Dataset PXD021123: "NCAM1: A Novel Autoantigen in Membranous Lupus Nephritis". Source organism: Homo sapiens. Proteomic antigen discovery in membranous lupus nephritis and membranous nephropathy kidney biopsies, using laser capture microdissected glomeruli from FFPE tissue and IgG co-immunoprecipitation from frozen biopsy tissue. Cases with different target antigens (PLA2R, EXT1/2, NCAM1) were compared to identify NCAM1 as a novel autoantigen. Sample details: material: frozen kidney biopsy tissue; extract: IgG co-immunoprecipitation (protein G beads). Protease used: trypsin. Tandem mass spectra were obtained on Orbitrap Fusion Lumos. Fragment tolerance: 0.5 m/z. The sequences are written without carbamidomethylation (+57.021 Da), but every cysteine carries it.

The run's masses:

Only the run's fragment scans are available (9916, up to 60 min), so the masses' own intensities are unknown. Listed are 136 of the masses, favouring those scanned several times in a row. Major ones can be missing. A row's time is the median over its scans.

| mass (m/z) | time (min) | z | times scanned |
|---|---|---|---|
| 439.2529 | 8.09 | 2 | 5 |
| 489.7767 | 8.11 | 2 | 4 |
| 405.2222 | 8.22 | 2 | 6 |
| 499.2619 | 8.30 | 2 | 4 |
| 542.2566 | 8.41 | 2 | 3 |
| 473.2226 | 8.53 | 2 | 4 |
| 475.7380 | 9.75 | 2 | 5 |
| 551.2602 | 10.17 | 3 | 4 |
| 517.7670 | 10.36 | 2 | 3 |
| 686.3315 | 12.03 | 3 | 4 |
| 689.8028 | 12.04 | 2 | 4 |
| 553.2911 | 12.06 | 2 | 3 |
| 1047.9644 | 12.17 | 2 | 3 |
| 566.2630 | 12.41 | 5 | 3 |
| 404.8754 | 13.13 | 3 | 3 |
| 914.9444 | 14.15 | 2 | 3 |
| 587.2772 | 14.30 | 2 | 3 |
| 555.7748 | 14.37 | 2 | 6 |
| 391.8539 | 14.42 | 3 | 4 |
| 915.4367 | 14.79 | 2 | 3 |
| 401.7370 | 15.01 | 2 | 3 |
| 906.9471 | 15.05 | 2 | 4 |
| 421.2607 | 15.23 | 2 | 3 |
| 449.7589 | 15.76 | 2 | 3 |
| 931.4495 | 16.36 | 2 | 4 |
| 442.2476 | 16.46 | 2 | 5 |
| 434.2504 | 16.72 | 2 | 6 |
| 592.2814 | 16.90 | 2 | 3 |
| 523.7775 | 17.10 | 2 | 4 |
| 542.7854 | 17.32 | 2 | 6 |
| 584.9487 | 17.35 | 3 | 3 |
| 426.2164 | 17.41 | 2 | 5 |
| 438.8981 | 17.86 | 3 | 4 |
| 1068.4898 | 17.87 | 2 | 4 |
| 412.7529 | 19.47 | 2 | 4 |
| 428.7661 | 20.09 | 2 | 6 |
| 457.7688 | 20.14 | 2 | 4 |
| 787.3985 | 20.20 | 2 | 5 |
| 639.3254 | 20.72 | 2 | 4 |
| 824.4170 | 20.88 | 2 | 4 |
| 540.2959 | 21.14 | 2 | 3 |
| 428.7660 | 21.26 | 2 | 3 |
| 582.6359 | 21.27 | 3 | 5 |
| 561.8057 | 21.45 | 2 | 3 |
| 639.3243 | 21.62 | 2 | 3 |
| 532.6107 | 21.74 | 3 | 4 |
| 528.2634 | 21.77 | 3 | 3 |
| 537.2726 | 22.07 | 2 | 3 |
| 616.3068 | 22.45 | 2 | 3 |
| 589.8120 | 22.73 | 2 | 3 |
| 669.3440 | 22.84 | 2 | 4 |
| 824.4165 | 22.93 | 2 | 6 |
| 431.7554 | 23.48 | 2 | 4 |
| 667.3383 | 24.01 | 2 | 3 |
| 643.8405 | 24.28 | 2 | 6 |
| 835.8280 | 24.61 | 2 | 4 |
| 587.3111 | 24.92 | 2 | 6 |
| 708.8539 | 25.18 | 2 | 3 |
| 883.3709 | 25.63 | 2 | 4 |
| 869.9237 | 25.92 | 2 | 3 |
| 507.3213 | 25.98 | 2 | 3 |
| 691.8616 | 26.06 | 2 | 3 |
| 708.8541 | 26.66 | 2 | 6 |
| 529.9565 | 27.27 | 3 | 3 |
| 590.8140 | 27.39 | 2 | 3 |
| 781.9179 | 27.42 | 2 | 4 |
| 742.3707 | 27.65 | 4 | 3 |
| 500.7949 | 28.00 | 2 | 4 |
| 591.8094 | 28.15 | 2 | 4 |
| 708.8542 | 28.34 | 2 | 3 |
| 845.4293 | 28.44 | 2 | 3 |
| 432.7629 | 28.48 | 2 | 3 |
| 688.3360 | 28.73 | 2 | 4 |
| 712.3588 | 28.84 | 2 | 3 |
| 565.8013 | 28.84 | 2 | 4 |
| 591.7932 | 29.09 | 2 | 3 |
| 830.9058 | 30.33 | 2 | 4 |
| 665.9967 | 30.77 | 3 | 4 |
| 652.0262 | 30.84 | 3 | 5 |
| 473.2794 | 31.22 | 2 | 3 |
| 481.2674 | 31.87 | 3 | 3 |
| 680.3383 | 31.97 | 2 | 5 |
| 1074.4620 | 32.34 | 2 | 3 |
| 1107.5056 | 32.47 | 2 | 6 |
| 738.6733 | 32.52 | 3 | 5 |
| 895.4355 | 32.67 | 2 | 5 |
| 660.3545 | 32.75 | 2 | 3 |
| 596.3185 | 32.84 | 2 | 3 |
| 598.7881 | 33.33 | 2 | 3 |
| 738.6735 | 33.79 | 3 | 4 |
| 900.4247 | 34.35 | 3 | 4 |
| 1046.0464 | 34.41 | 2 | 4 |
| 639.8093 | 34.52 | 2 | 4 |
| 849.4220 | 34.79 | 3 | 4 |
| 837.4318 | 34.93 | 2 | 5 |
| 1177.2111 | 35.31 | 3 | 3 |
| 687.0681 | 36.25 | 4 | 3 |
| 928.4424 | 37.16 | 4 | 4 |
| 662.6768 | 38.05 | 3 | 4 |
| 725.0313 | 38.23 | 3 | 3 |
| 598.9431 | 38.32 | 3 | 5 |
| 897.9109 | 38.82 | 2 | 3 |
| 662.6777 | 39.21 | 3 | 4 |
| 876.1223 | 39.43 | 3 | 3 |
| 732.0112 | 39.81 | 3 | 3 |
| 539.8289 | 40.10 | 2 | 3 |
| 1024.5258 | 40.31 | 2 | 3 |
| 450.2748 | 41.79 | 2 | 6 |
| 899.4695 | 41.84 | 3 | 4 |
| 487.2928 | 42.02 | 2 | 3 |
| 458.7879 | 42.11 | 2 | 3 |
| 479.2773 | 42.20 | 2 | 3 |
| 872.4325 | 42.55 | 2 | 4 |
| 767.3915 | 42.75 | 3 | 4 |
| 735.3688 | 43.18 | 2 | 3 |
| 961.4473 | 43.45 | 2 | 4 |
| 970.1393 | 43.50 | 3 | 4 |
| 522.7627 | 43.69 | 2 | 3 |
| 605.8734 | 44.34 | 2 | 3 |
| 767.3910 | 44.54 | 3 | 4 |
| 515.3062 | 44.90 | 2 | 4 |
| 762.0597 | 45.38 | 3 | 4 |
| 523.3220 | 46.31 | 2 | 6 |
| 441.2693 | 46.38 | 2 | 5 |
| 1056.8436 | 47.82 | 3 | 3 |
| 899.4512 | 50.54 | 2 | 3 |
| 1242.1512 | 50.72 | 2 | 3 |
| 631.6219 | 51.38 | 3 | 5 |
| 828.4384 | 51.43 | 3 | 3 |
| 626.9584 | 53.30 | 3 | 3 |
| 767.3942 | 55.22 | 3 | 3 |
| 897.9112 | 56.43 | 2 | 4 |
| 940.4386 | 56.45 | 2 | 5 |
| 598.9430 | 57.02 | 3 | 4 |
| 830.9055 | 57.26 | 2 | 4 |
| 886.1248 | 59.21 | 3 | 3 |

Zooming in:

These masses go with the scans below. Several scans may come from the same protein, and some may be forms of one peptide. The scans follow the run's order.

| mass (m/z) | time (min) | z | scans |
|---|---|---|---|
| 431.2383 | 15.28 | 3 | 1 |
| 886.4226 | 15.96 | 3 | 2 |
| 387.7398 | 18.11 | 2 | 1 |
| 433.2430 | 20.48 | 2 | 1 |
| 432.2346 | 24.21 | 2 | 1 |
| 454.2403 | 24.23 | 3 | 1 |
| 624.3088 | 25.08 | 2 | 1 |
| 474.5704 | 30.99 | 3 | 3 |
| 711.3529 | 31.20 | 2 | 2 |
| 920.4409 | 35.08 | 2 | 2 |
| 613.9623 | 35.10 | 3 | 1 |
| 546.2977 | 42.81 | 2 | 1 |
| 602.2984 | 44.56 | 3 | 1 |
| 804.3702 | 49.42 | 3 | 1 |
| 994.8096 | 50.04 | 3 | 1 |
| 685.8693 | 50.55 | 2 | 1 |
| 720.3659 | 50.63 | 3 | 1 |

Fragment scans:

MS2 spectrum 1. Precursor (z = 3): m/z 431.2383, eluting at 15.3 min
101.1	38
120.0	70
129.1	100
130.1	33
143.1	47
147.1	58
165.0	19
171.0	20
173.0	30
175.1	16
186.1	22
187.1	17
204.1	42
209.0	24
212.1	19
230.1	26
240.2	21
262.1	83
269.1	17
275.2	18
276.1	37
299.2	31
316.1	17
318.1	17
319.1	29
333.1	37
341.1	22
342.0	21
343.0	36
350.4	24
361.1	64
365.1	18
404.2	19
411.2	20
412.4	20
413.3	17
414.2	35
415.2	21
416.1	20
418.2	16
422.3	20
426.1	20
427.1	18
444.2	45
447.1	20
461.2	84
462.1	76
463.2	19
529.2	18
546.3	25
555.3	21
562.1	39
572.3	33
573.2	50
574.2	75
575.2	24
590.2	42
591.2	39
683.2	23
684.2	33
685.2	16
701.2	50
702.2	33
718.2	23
Ions assigned:
  147.1 y1
  262.1 y2
  361.1 y3
  590.2 y5
  718.2 y6
  276.1 b2
  404.2 b3
  461.2 b4
  574.2 b5
  573.2 b10^2
  101.1 a1
  120.0 imm(F)
  575.2 b5 iso1
Top candidate: KFQGLQQTVDK
Conf.: near certain
Source protein: Cubilin (CUBN, O60494)

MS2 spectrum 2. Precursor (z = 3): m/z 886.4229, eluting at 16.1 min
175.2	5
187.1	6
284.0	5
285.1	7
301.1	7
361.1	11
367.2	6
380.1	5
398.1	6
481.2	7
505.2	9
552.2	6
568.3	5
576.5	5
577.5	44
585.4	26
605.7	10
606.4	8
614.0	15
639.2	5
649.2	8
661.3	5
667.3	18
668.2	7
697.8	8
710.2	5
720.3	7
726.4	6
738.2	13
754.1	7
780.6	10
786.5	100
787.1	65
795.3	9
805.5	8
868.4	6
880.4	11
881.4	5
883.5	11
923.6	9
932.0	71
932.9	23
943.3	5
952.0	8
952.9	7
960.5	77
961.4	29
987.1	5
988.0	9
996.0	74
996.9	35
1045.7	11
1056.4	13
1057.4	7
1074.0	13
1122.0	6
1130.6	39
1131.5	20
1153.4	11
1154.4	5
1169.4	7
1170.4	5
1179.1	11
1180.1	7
Ions assigned: none
Top candidate: no reliable match

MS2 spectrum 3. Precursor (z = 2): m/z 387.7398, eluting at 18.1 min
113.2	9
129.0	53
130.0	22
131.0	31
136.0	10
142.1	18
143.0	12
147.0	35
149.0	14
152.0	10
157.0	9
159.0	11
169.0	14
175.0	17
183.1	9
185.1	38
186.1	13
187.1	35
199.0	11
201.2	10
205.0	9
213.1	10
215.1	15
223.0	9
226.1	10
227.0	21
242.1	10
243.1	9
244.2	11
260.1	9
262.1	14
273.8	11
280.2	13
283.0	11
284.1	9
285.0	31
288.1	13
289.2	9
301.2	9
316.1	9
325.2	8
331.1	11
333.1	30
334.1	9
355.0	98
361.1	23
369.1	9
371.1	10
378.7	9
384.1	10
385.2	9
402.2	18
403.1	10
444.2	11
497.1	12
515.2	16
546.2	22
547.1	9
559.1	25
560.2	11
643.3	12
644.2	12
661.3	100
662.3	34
Ions assigned:
  147.0 y1
  260.1 y2
  244.2 b2
  301.2 b3
  402.2 b4
  515.2 b5
  129.0 y1-H2O
  226.1 b2-H2O
  227.0 b2-NH3
  283.0 b3-H2O
  384.1 b4-H2O
  378.7 precursor-H2O^2
Top candidate: KDGTLLK
Conf.: long shot
Other possibilities: LDSKALK - long shot; ITQTALK - long shot

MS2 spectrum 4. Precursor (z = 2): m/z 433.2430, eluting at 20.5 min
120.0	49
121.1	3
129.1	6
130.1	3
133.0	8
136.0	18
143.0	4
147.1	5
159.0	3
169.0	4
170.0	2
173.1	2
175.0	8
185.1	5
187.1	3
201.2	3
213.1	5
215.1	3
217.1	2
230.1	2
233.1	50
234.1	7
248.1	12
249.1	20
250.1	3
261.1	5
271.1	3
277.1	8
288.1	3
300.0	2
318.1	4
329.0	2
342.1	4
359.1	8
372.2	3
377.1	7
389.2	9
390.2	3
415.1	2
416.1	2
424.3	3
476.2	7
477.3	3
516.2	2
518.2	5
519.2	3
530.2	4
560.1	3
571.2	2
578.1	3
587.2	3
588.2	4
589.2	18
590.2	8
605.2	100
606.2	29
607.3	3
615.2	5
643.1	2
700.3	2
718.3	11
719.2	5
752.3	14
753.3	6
Ions assigned:
  147.1 y1
  261.1 y2
  389.2 y3
  476.2 y4
  589.2 y5
  752.3 y6
  277.1 b2
  605.2 b5
  571.2 y5-H2O
  587.2 b5-H2O
  249.1 a2
  136.0 imm(Y)
  590.2 y5 iso1
  606.2 b5 iso1
  753.3 y6 iso1
Top candidate: LYLSKNQ
Conf.: near certain
Source protein: Decorin (DCN, P07585)

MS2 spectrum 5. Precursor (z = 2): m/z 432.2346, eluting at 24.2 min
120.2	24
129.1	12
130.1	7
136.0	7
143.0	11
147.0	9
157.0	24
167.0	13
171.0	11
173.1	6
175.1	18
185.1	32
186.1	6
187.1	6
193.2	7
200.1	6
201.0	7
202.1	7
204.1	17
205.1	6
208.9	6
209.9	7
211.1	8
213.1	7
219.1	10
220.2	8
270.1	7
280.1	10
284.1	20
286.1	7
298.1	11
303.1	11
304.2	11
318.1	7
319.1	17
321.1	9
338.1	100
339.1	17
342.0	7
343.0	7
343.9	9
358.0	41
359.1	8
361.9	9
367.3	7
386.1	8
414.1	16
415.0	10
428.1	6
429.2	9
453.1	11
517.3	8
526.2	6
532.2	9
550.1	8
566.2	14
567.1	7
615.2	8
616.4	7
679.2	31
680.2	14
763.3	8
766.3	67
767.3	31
Ions assigned:
  175.1 y1
  338.1 y2
  453.1 y3
  566.2 y4
  679.2 y5
  766.3 y6
  185.1 b2
  298.1 b3
  526.2 b5
  321.1 y2-NH3
  167.0 b2-H2O
  280.1 b3-H2O
  270.1 a3
  157.0 a2 or y1-H2O
  136.0 imm(Y)
  567.1 y4 iso1
  680.2 y5 iso1
  767.3 y6 iso1
Top candidate: PSLIDYR
Conf.: near certain
Source protein: UDP-glucuronosyltransferase 2A3 (UGT2A3, Q6UWM9)

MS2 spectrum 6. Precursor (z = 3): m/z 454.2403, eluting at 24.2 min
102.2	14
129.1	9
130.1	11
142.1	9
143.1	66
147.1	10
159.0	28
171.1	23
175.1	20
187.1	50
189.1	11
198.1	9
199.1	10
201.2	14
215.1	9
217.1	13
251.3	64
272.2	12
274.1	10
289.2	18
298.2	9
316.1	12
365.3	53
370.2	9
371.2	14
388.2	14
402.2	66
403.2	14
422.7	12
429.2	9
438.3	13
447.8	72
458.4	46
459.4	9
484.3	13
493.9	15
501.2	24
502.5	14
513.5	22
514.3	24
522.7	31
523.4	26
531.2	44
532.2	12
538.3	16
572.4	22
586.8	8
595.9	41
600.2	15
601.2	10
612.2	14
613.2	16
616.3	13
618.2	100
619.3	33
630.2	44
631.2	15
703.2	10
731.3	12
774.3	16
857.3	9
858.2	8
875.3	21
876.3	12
Ions assigned:
  147.1 y1
  523.4 y11^2
  616.3 y13^2
  217.1 b2
  316.1 b3
  501.2 b5
  251.3 b5^2
  130.1 y1-NH3
  199.1 b2-H2O
  298.2 b3-H2O
  484.3 b5-NH3
  189.1 a2
Top candidate: ESVGKQATGEVAGK
Conf.: likely
Other possibilities: SQEGVELEKSVR - long shot
Source protein: FERM and PDZ domain-containing protein 3 (FRMPD3, Q5JV73), if the peptide is right

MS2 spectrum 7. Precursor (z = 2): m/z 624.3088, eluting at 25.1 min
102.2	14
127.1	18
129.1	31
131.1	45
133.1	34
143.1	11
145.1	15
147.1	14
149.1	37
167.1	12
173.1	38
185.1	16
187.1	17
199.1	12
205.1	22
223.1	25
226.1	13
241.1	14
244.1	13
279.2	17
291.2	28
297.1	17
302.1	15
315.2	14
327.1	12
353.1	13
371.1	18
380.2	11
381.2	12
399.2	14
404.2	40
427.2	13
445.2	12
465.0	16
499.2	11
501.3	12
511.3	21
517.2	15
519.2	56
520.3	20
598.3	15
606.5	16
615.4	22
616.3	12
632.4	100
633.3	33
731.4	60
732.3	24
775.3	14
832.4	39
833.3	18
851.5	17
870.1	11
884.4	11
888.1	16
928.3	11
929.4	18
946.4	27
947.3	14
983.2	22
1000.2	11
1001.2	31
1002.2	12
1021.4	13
Ions assigned:
  147.1 y1
  291.2 y3
  404.2 y4
  519.2 y5
  632.4 y6
  731.4 y7
  832.4 y8
  946.4 y9
  173.1 b2
  302.1 b3
  517.2 b5
  129.1 y1-H2O
  501.3 y5-H2O
  399.2 b4-NH3
  499.2 b5-H2O
  598.3 b6-H2O
  929.4 a9 or y9-NH3
  615.4 precursor-H2O^2
  520.3 y5 iso1
  633.3 y6 iso1
  732.3 y7 iso1
  833.3 y8 iso1
  947.3 y9 iso1
Top candidate: GDENTVIDLGSK
Conf.: near certain
Source protein: Fibrinogen-like protein 1 (FGL1, Q08830)

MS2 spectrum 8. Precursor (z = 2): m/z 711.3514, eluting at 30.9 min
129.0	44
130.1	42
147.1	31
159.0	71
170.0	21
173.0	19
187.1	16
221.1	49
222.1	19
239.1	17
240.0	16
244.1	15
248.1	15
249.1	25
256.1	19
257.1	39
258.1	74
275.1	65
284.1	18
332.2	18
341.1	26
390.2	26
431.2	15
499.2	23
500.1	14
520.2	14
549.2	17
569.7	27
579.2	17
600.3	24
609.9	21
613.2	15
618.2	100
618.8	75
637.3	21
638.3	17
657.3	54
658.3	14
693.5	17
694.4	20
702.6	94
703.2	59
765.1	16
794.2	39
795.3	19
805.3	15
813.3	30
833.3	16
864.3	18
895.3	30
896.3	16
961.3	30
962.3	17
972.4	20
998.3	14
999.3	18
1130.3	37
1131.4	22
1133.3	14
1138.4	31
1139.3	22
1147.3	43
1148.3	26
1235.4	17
Ions assigned:
  147.1 y1
  275.1 y2
  390.2 y3
  600.3 y5
  657.3 y6
  794.2 y7
  895.3 y8
  1138.4 y10
  569.7 y10^2
  1235.4 y11
  618.2 y11^2
  284.1 b2
  341.1 b3
  765.1 b6
  1147.3 b10
  129.0 y1-H2O
  257.1 y2-H2O
  256.1 a2
  499.2 a4
  702.6 precursor-H2O^2
  703.2 precursor-NH3^2
  658.3 y6 iso1
  795.3 y7 iso1
  896.3 y8 iso1
  1139.3 y10 iso1
  1148.3 b10 iso1
Top candidate: WPGWTHGPLDQK
Conf.: near certain
Source protein: Tubulointerstitial nephritis antigen (TINAG, Q9UJW2)

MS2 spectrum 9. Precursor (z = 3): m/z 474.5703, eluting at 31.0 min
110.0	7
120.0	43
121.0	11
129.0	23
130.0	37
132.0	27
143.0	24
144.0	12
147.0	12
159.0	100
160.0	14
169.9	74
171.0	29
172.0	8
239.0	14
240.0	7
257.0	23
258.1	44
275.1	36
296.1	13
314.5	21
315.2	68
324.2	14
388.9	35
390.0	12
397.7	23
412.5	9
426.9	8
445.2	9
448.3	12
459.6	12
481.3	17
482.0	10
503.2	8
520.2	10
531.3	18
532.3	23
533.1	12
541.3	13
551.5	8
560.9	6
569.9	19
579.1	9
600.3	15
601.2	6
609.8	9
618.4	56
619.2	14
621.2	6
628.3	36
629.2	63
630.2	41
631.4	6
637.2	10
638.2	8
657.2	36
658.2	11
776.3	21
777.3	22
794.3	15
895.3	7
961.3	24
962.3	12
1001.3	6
The same neutral mass as scan 8, at another charge and at about the same time. Shared peaks include scan 8's y1, y2, y5, y6, y7, y8, y10^2 and y11^2.
Ions assigned:
  147.0 y1
  275.1 y2
  503.2 y4
  600.3 y5
  657.2 y6
  794.3 y7
  397.7 y7^2
  895.3 y8
  448.3 y8^2
  541.3 y9^2
  569.9 y10^2
  618.4 y11^2
  628.3 b5
  129.0 y1-H2O
  257.0 y2-H2O
  560.9 y10-H2O^2
  629.2 b11-H2O^2
  110.0 imm(H)
  159.0 imm(W)
  601.2 y5 iso1
  658.2 y6 iso1
Top candidate: WPGWTHGPLDQK
Conf.: near certain
Source protein: Tubulointerstitial nephritis antigen (TINAG, Q9UJW2)

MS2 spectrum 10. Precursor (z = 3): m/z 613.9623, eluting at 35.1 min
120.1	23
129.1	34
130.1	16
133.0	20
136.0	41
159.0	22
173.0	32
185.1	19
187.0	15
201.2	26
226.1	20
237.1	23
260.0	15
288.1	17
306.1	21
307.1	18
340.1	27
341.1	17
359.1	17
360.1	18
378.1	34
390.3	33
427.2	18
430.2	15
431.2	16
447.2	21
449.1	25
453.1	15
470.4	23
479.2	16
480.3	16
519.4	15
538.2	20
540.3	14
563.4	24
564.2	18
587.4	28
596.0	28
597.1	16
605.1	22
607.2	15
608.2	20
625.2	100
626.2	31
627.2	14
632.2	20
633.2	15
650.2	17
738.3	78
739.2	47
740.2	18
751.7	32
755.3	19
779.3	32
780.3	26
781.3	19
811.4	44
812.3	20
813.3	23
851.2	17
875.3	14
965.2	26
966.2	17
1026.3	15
Ions assigned:
  378.1 y3
  538.2 y4
  625.2 y5
  738.3 y6
  851.2 y7
  596.0 y10^2
  563.4 b5
  650.2 b6
  129.1 y1-H2O
  360.1 y3-H2O
  607.2 y5-H2O
  237.1 a2
  136.0 imm(Y)
  626.2 y5 iso1
  739.2 y6 iso1
Top candidate: YTANLSPQNLISCCAK
Conf.: near certain
Source protein: Tubulointerstitial nephritis antigen (TINAG, Q9UJW2)

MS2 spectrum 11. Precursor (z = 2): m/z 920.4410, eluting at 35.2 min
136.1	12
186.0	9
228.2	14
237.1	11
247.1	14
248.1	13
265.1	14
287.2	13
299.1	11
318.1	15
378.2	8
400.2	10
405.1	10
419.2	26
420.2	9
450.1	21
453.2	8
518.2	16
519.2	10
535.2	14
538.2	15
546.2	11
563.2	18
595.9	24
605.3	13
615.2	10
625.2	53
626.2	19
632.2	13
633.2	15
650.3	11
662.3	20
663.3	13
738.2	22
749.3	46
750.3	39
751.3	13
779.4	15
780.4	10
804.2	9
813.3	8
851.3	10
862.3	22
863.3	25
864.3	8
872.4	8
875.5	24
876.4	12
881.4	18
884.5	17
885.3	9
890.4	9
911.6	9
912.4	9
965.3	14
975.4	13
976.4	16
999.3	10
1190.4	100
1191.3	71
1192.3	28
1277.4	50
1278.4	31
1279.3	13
Same neutral mass as scan 10, at another charge and at about the same time. The peaks in common include that scan's b5, b6, y3, y4, y5, y6, y7 and y10^2.
Ions assigned:
  378.2 y3
  538.2 y4
  625.2 y5
  738.2 y6
  851.3 y7
  965.3 y8
  1190.4 y10
  595.9 y10^2
  1277.4 y11
  265.1 b2
  450.1 b4
  563.2 b5
  650.3 b6
  875.5 b8
  247.1 b2-H2O
  318.1 b3-H2O
  546.2 b5-NH3
  632.2 b6-H2O
  633.2 b6-NH3
  237.1 a2
  535.2 a5
  911.6 precursor-H2O^2
  626.2 y5 iso1
  876.4 b8 iso1
  1191.3 y10 iso1
  1278.4 y11 iso1
Top candidate: YTANLSPQNLISCCAK
Conf.: near certain
Source protein: Tubulointerstitial nephritis antigen (TINAG, Q9UJW2)

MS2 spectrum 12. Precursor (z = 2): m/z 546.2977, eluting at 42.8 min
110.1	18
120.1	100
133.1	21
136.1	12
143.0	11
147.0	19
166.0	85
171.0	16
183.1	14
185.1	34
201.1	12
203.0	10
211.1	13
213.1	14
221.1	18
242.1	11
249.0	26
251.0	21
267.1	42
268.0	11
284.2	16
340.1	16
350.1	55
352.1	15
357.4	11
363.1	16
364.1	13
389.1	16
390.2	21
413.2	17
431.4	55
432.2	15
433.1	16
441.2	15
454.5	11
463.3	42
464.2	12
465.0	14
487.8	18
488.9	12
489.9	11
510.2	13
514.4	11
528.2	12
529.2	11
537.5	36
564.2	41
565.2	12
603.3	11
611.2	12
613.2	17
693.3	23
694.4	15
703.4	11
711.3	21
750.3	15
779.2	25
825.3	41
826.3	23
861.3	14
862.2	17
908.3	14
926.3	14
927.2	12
Ions assigned:
  166.0 y1
  267.1 y2
  528.2 y4
  213.1 b2
  350.1 b3
  463.3 b4
  564.2 b5
  711.3 b6
  825.3 b7
  926.3 b8
  249.0 y2-H2O
  363.1 y3-H2O
  611.2 y5-H2O
  693.3 b6-H2O
  908.3 b8-H2O
  185.1 a2
  537.5 precursor-H2O^2
  110.1 imm(H)
  120.1 imm(F)
  464.2 b4 iso1
  565.2 b5 iso1
  826.3 b7 iso1
Top candidate: VIHLTFNTF
Conf.: near certain
Source protein: Cubilin (CUBN, O60494)

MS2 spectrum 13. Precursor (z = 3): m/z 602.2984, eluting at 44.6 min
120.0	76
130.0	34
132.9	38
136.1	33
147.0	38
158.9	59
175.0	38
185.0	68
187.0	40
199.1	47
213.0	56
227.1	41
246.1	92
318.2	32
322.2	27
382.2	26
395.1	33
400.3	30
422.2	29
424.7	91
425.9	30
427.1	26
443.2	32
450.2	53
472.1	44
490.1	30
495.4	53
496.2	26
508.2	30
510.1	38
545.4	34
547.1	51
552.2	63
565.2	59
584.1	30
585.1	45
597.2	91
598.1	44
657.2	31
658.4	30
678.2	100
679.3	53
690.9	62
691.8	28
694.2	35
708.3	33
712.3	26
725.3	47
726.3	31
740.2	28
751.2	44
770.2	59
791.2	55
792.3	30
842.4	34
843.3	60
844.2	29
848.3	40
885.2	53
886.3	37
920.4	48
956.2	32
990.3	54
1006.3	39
Ions assigned:
  175.0 y1
  322.2 y2
  450.2 y3
  597.2 y4
  725.3 y5
  885.2 y6
  187.0 b2
  395.1 b4
  565.2 b6
  791.2 b8
  920.4 b9
  158.9 a2
  678.2 b12^2 or b7
  120.0 imm(F)
  598.1 y4 iso1
  792.3 b8 iso1
  886.3 y6 iso1
Top candidate: DAAHLGLLECQFQFR
Conf.: near certain
Source protein: Protein Wnt-9b (WNT9B, O14905)

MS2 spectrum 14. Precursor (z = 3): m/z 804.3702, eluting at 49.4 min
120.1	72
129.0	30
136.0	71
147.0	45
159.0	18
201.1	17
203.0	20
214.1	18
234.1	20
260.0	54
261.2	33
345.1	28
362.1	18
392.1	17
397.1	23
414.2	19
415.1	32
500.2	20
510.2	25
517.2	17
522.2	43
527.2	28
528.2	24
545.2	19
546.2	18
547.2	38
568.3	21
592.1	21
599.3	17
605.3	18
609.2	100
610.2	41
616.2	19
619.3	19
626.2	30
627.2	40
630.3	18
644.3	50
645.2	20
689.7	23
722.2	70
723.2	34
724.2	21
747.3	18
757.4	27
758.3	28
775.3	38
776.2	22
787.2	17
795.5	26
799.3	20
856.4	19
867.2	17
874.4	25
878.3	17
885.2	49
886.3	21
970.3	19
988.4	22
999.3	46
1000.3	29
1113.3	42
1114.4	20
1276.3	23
Ions assigned:
  147.0 y1
  362.1 y3
  522.2 y4
  609.2 y5
  722.2 y6
  885.2 y7
  999.3 y8
  500.2 y8^2
  1113.3 y9
  1276.3 y10
  545.2 b5
  644.3 b6
  775.3 b7
  874.4 b8
  988.4 b9
  568.3 b10^2
  129.0 y1-H2O
  592.1 y5-NH3
  867.2 y7-H2O
  414.2 b4-H2O
  527.2 b5-H2O
  626.2 b6-H2O
  627.2 b6-NH3
  757.4 b7-H2O
  758.3 b7-NH3
  856.4 b8-H2O
  970.3 b9-H2O
  517.2 a5
  616.2 a6
  747.3 a7
  345.1 b3 or y3-NH3
  120.1 imm(F)
  136.0 imm(Y)
  610.2 y5 iso1
  645.2 b6 iso1
  723.2 y6 iso1
  776.2 b7 iso1
  886.3 y7 iso1
  1000.3 y8 iso1
  1114.4 y9 iso1
Top candidate: QTDSLVMVNFYNNYISCTNK
Conf.: near certain
Source protein: Dipeptidase 1 (DPEP1, P16444)

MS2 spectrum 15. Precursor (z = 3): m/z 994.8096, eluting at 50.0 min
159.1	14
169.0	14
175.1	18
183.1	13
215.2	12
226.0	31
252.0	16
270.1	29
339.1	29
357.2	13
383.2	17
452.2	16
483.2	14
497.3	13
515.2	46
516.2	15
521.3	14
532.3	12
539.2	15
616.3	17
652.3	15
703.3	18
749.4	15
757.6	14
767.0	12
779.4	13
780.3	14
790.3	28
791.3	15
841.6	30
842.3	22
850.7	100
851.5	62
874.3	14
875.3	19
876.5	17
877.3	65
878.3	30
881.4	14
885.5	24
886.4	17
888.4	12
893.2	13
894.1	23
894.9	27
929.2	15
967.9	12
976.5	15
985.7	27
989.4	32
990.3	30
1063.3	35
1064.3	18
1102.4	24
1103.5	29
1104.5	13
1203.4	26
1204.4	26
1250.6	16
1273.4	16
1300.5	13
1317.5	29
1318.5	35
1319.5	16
Ions assigned:
  175.1 y1
  515.2 y5
  616.3 y6
  703.3 y7
  790.3 y8
  877.3 y9
  1063.3 y10
  532.3 y10^2
  1273.4 y12
  893.2 y16^2
  1250.6 y21^2
  483.2 b5
  894.9 b15-H2O^2
  1317.5 b11-NH3 or b23-H2O^2
  159.1 imm(W)
  516.2 y5 iso1
  791.3 y8 iso1
  878.3 y9 iso1
  1064.3 y10 iso1
Top candidate: GSPQILYQFYHEDMPLWSSSTPSVGR
Conf.: very likely
Source protein: Fc receptor-like protein 5 (FCRL5, Q96RD9)

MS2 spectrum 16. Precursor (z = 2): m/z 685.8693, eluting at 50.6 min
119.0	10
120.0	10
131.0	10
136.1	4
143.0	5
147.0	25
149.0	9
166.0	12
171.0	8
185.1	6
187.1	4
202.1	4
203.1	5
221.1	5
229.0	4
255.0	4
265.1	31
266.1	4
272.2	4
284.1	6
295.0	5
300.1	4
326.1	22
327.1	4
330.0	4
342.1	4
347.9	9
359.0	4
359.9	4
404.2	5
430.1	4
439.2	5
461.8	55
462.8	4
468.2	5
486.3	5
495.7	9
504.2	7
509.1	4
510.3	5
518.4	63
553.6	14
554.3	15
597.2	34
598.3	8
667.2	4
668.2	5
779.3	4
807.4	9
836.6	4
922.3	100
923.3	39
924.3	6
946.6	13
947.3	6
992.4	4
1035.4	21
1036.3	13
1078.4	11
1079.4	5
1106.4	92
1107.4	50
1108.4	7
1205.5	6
Ions assigned:
  166.0 y1
  265.1 y2
  272.2 b2
  468.2 b4
  597.2 b5
  347.9 b6^2
  807.4 b7
  922.3 b8
  461.8 b8^2
  1035.4 b9
  518.4 b9^2
  1106.4 b10
  553.6 b10^2
  1205.5 b11
  149.0 y1-NH3
  255.0 b2-NH3
  1078.4 a10
  120.0 imm(F)
  598.3 b5 iso1
  923.3 b8 iso1
  1036.3 b9 iso1
  1107.4 b10 iso1
Top candidate: DRPVEPLDLAVF
Conf.: near certain
Source protein: UDP-glucuronosyltransferase 1A9 (UGT1A9, O60656) (or a close relative)

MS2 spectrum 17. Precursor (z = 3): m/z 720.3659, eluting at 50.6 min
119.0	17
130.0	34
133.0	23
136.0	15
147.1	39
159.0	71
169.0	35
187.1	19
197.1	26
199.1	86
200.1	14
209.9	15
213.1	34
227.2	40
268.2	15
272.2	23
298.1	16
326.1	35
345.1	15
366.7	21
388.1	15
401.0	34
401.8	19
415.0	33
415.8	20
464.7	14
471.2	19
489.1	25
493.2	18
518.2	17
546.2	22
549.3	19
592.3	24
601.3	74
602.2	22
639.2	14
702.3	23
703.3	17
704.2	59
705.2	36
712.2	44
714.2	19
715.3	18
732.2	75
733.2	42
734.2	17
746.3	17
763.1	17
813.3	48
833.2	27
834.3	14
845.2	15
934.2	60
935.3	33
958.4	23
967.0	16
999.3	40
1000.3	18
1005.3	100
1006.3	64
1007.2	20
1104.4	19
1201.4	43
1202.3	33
Ions assigned:
  147.1 y1
  704.2 y5
  833.2 y6
  934.2 y7
  1005.3 y8
  1104.4 y9
  1201.4 y10
  601.3 y10^2
  967.0 y16^2
  227.2 b2
  958.4 b8
  592.3 y10-H2O^2
  199.1 a2
  136.0 imm(Y)
  159.0 imm(W)
  834.3 y6 iso1
  935.3 y7 iso1
  1006.3 y8 iso1
  1202.3 y10 iso1
Top candidate: LLPDIYGWPVATENWEQK
Conf.: likely
Source protein: Neprilysin (MME, P08473), if the peptide is right

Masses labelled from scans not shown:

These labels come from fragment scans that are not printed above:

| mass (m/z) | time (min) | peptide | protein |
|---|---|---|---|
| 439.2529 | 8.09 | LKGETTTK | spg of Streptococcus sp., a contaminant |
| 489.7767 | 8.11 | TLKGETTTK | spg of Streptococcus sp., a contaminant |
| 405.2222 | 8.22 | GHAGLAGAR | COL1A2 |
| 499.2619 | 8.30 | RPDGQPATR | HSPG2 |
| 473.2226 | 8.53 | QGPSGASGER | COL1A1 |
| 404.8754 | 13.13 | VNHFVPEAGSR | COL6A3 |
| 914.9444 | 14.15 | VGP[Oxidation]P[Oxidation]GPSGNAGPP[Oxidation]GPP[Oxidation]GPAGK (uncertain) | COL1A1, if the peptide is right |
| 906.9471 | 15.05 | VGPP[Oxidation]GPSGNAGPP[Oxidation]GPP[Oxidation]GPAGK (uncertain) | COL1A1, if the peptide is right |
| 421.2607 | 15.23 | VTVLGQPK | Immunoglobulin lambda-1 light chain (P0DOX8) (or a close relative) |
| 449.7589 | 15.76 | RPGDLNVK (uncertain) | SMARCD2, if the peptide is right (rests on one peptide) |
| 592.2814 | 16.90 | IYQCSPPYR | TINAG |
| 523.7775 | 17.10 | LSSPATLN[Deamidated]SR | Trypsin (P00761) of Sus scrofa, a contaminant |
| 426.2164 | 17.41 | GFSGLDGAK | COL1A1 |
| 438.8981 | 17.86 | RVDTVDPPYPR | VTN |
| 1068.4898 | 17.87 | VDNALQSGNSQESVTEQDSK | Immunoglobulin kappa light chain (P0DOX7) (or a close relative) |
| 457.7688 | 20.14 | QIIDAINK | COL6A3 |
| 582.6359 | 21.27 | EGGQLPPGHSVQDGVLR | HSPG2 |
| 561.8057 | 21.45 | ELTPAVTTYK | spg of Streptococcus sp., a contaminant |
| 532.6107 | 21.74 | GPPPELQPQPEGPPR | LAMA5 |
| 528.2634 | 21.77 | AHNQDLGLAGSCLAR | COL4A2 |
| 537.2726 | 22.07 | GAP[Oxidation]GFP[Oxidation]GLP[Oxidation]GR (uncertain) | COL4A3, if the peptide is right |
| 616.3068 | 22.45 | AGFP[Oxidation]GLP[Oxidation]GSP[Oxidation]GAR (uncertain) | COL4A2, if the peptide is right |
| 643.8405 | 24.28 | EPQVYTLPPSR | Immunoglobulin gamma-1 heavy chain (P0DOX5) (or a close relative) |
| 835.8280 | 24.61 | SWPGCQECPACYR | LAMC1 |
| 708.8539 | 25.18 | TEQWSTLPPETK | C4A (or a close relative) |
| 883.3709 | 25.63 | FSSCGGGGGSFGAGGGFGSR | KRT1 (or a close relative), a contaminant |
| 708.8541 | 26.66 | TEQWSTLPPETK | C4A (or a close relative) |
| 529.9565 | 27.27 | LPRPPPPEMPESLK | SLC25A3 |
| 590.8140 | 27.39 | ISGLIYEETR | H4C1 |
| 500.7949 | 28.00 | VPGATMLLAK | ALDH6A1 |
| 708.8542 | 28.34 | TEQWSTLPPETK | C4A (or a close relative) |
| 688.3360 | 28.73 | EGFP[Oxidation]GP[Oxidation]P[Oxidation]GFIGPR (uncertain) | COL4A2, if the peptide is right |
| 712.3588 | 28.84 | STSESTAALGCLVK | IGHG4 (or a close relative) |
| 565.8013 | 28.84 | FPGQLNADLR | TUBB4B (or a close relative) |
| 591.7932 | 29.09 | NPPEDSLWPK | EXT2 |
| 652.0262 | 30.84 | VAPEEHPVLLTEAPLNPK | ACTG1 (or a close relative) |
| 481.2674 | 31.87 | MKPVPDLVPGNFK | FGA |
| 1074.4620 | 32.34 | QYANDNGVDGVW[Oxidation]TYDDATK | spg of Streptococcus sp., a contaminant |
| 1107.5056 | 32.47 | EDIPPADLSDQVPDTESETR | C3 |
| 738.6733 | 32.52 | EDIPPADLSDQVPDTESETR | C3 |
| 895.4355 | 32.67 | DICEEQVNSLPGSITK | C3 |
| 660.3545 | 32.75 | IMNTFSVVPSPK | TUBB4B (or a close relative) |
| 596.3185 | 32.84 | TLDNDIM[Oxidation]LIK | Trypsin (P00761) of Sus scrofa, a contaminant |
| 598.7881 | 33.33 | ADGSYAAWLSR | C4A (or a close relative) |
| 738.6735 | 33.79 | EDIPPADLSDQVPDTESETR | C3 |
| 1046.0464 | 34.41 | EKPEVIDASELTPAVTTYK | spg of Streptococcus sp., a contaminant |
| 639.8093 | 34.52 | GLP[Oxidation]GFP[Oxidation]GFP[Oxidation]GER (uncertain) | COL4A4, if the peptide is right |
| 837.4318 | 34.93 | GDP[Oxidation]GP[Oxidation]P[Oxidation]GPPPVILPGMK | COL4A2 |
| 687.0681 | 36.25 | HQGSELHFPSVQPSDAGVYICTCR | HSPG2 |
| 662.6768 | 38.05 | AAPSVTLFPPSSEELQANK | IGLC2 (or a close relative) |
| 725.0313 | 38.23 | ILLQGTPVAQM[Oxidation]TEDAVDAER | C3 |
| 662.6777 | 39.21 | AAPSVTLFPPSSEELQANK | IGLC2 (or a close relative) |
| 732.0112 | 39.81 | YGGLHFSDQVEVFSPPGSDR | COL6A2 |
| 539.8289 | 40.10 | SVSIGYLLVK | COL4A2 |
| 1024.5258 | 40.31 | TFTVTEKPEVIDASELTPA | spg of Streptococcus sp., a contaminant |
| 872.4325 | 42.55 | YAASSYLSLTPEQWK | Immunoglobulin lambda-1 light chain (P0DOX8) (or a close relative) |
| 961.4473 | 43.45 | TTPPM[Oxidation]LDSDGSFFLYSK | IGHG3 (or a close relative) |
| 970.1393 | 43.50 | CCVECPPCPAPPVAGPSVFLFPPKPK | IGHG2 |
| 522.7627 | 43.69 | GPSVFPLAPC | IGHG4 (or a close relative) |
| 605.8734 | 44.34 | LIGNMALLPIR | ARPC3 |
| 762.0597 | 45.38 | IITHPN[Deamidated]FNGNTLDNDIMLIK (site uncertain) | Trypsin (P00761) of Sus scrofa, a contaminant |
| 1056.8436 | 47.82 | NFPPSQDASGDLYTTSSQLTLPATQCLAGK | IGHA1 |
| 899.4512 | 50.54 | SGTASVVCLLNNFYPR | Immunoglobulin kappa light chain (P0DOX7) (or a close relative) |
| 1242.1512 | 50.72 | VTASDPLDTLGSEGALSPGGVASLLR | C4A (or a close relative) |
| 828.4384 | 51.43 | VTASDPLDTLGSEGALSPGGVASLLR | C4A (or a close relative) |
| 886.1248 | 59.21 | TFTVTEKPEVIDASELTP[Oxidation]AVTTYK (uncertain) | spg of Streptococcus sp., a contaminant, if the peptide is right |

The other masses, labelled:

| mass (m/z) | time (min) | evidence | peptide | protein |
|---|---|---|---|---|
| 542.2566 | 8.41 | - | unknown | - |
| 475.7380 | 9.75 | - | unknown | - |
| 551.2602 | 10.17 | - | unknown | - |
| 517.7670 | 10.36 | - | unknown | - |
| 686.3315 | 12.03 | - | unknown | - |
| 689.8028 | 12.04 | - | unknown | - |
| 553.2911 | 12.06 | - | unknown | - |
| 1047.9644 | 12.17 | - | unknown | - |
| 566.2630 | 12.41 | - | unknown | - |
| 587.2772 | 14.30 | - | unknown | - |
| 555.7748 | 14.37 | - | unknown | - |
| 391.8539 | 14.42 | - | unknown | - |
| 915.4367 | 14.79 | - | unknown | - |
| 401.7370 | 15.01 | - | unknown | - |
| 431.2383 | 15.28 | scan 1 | KFQGLQQTVDK | CUBN |
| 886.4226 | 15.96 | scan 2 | unknown | - |
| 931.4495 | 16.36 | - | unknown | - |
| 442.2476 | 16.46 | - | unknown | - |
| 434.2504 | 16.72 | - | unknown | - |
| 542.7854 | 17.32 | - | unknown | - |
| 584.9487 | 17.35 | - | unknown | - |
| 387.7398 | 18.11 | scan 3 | KDGTLLK (only a guess) | - |
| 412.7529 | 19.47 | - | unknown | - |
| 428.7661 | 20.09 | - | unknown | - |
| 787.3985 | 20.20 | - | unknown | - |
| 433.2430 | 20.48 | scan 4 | LYLSKNQ | DCN |
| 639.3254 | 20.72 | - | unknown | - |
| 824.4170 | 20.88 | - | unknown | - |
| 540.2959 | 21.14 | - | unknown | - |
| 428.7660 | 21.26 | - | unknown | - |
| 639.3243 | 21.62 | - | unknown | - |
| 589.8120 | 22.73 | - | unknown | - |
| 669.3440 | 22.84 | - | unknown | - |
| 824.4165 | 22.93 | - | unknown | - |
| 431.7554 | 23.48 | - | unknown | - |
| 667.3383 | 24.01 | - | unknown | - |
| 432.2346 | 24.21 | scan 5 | PSLIDYR | UGT2A3 |
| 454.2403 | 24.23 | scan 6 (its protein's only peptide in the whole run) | ESVGKQATGEVAGK (uncertain) | FRMPD3, if the peptide is right (rests on one peptide) |
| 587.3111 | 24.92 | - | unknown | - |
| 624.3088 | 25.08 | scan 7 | GDENTVIDLGSK | FGL1 |
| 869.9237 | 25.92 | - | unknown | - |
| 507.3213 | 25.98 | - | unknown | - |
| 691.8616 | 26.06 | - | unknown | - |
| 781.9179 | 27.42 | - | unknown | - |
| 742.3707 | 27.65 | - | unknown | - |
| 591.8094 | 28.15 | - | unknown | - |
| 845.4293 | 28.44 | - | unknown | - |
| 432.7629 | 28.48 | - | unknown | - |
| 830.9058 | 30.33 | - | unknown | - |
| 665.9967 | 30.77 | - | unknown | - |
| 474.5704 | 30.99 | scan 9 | WPGWTHGPLDQK | TINAG |
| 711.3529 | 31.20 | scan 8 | WPGWTHGPLDQK | TINAG |
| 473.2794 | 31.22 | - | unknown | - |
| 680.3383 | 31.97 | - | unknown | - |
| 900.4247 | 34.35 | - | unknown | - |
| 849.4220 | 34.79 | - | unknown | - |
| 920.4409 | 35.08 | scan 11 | YTANLSPQNLISCCAK | TINAG |
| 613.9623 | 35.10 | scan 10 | YTANLSPQNLISCCAK | TINAG |
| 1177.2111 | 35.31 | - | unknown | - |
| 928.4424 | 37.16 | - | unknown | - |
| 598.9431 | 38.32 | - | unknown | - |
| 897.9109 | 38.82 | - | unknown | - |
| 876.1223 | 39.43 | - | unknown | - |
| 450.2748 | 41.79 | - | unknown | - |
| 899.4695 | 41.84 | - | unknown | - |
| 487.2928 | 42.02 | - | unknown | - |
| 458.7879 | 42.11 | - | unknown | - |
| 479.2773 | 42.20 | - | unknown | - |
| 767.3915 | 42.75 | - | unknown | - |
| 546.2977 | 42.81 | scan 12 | VIHLTFNTF | CUBN |
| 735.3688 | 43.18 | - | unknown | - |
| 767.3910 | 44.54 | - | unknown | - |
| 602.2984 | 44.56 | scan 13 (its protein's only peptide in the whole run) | DAAHLGLLECQFQFR | WNT9B (rests on one peptide) |
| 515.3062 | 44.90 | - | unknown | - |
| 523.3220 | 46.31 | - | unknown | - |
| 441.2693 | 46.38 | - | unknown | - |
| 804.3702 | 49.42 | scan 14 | QTDSLVMVNFYNNYISCTNK | DPEP1 |
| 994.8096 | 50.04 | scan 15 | GSPQILYQFYHEDMPLWSSSTPSVGR | FCRL5 |
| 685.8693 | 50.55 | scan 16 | DRPVEPLDLAVF | UGT1A9 (or a close relative) |
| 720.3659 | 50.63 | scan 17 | LLPDIYGWPVATENWEQK (uncertain) | MME, if the peptide is right |
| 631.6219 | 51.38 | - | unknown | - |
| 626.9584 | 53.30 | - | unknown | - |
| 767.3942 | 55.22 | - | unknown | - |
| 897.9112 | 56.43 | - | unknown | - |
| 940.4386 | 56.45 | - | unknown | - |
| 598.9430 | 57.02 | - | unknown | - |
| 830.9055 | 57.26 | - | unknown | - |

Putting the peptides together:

- Scans 1 and 12: 2 peptides of Cubilin (CUBN, O60494). These scans cover residues 123-133 and 3196-3204 of its 3623 residues.
- Scans 8, 9, 10 and 11: 2 peptides of Tubulointerstitial nephritis antigen (TINAG, Q9UJW2). These scans cover residues 227-238 and 264-279 of its 476 residues.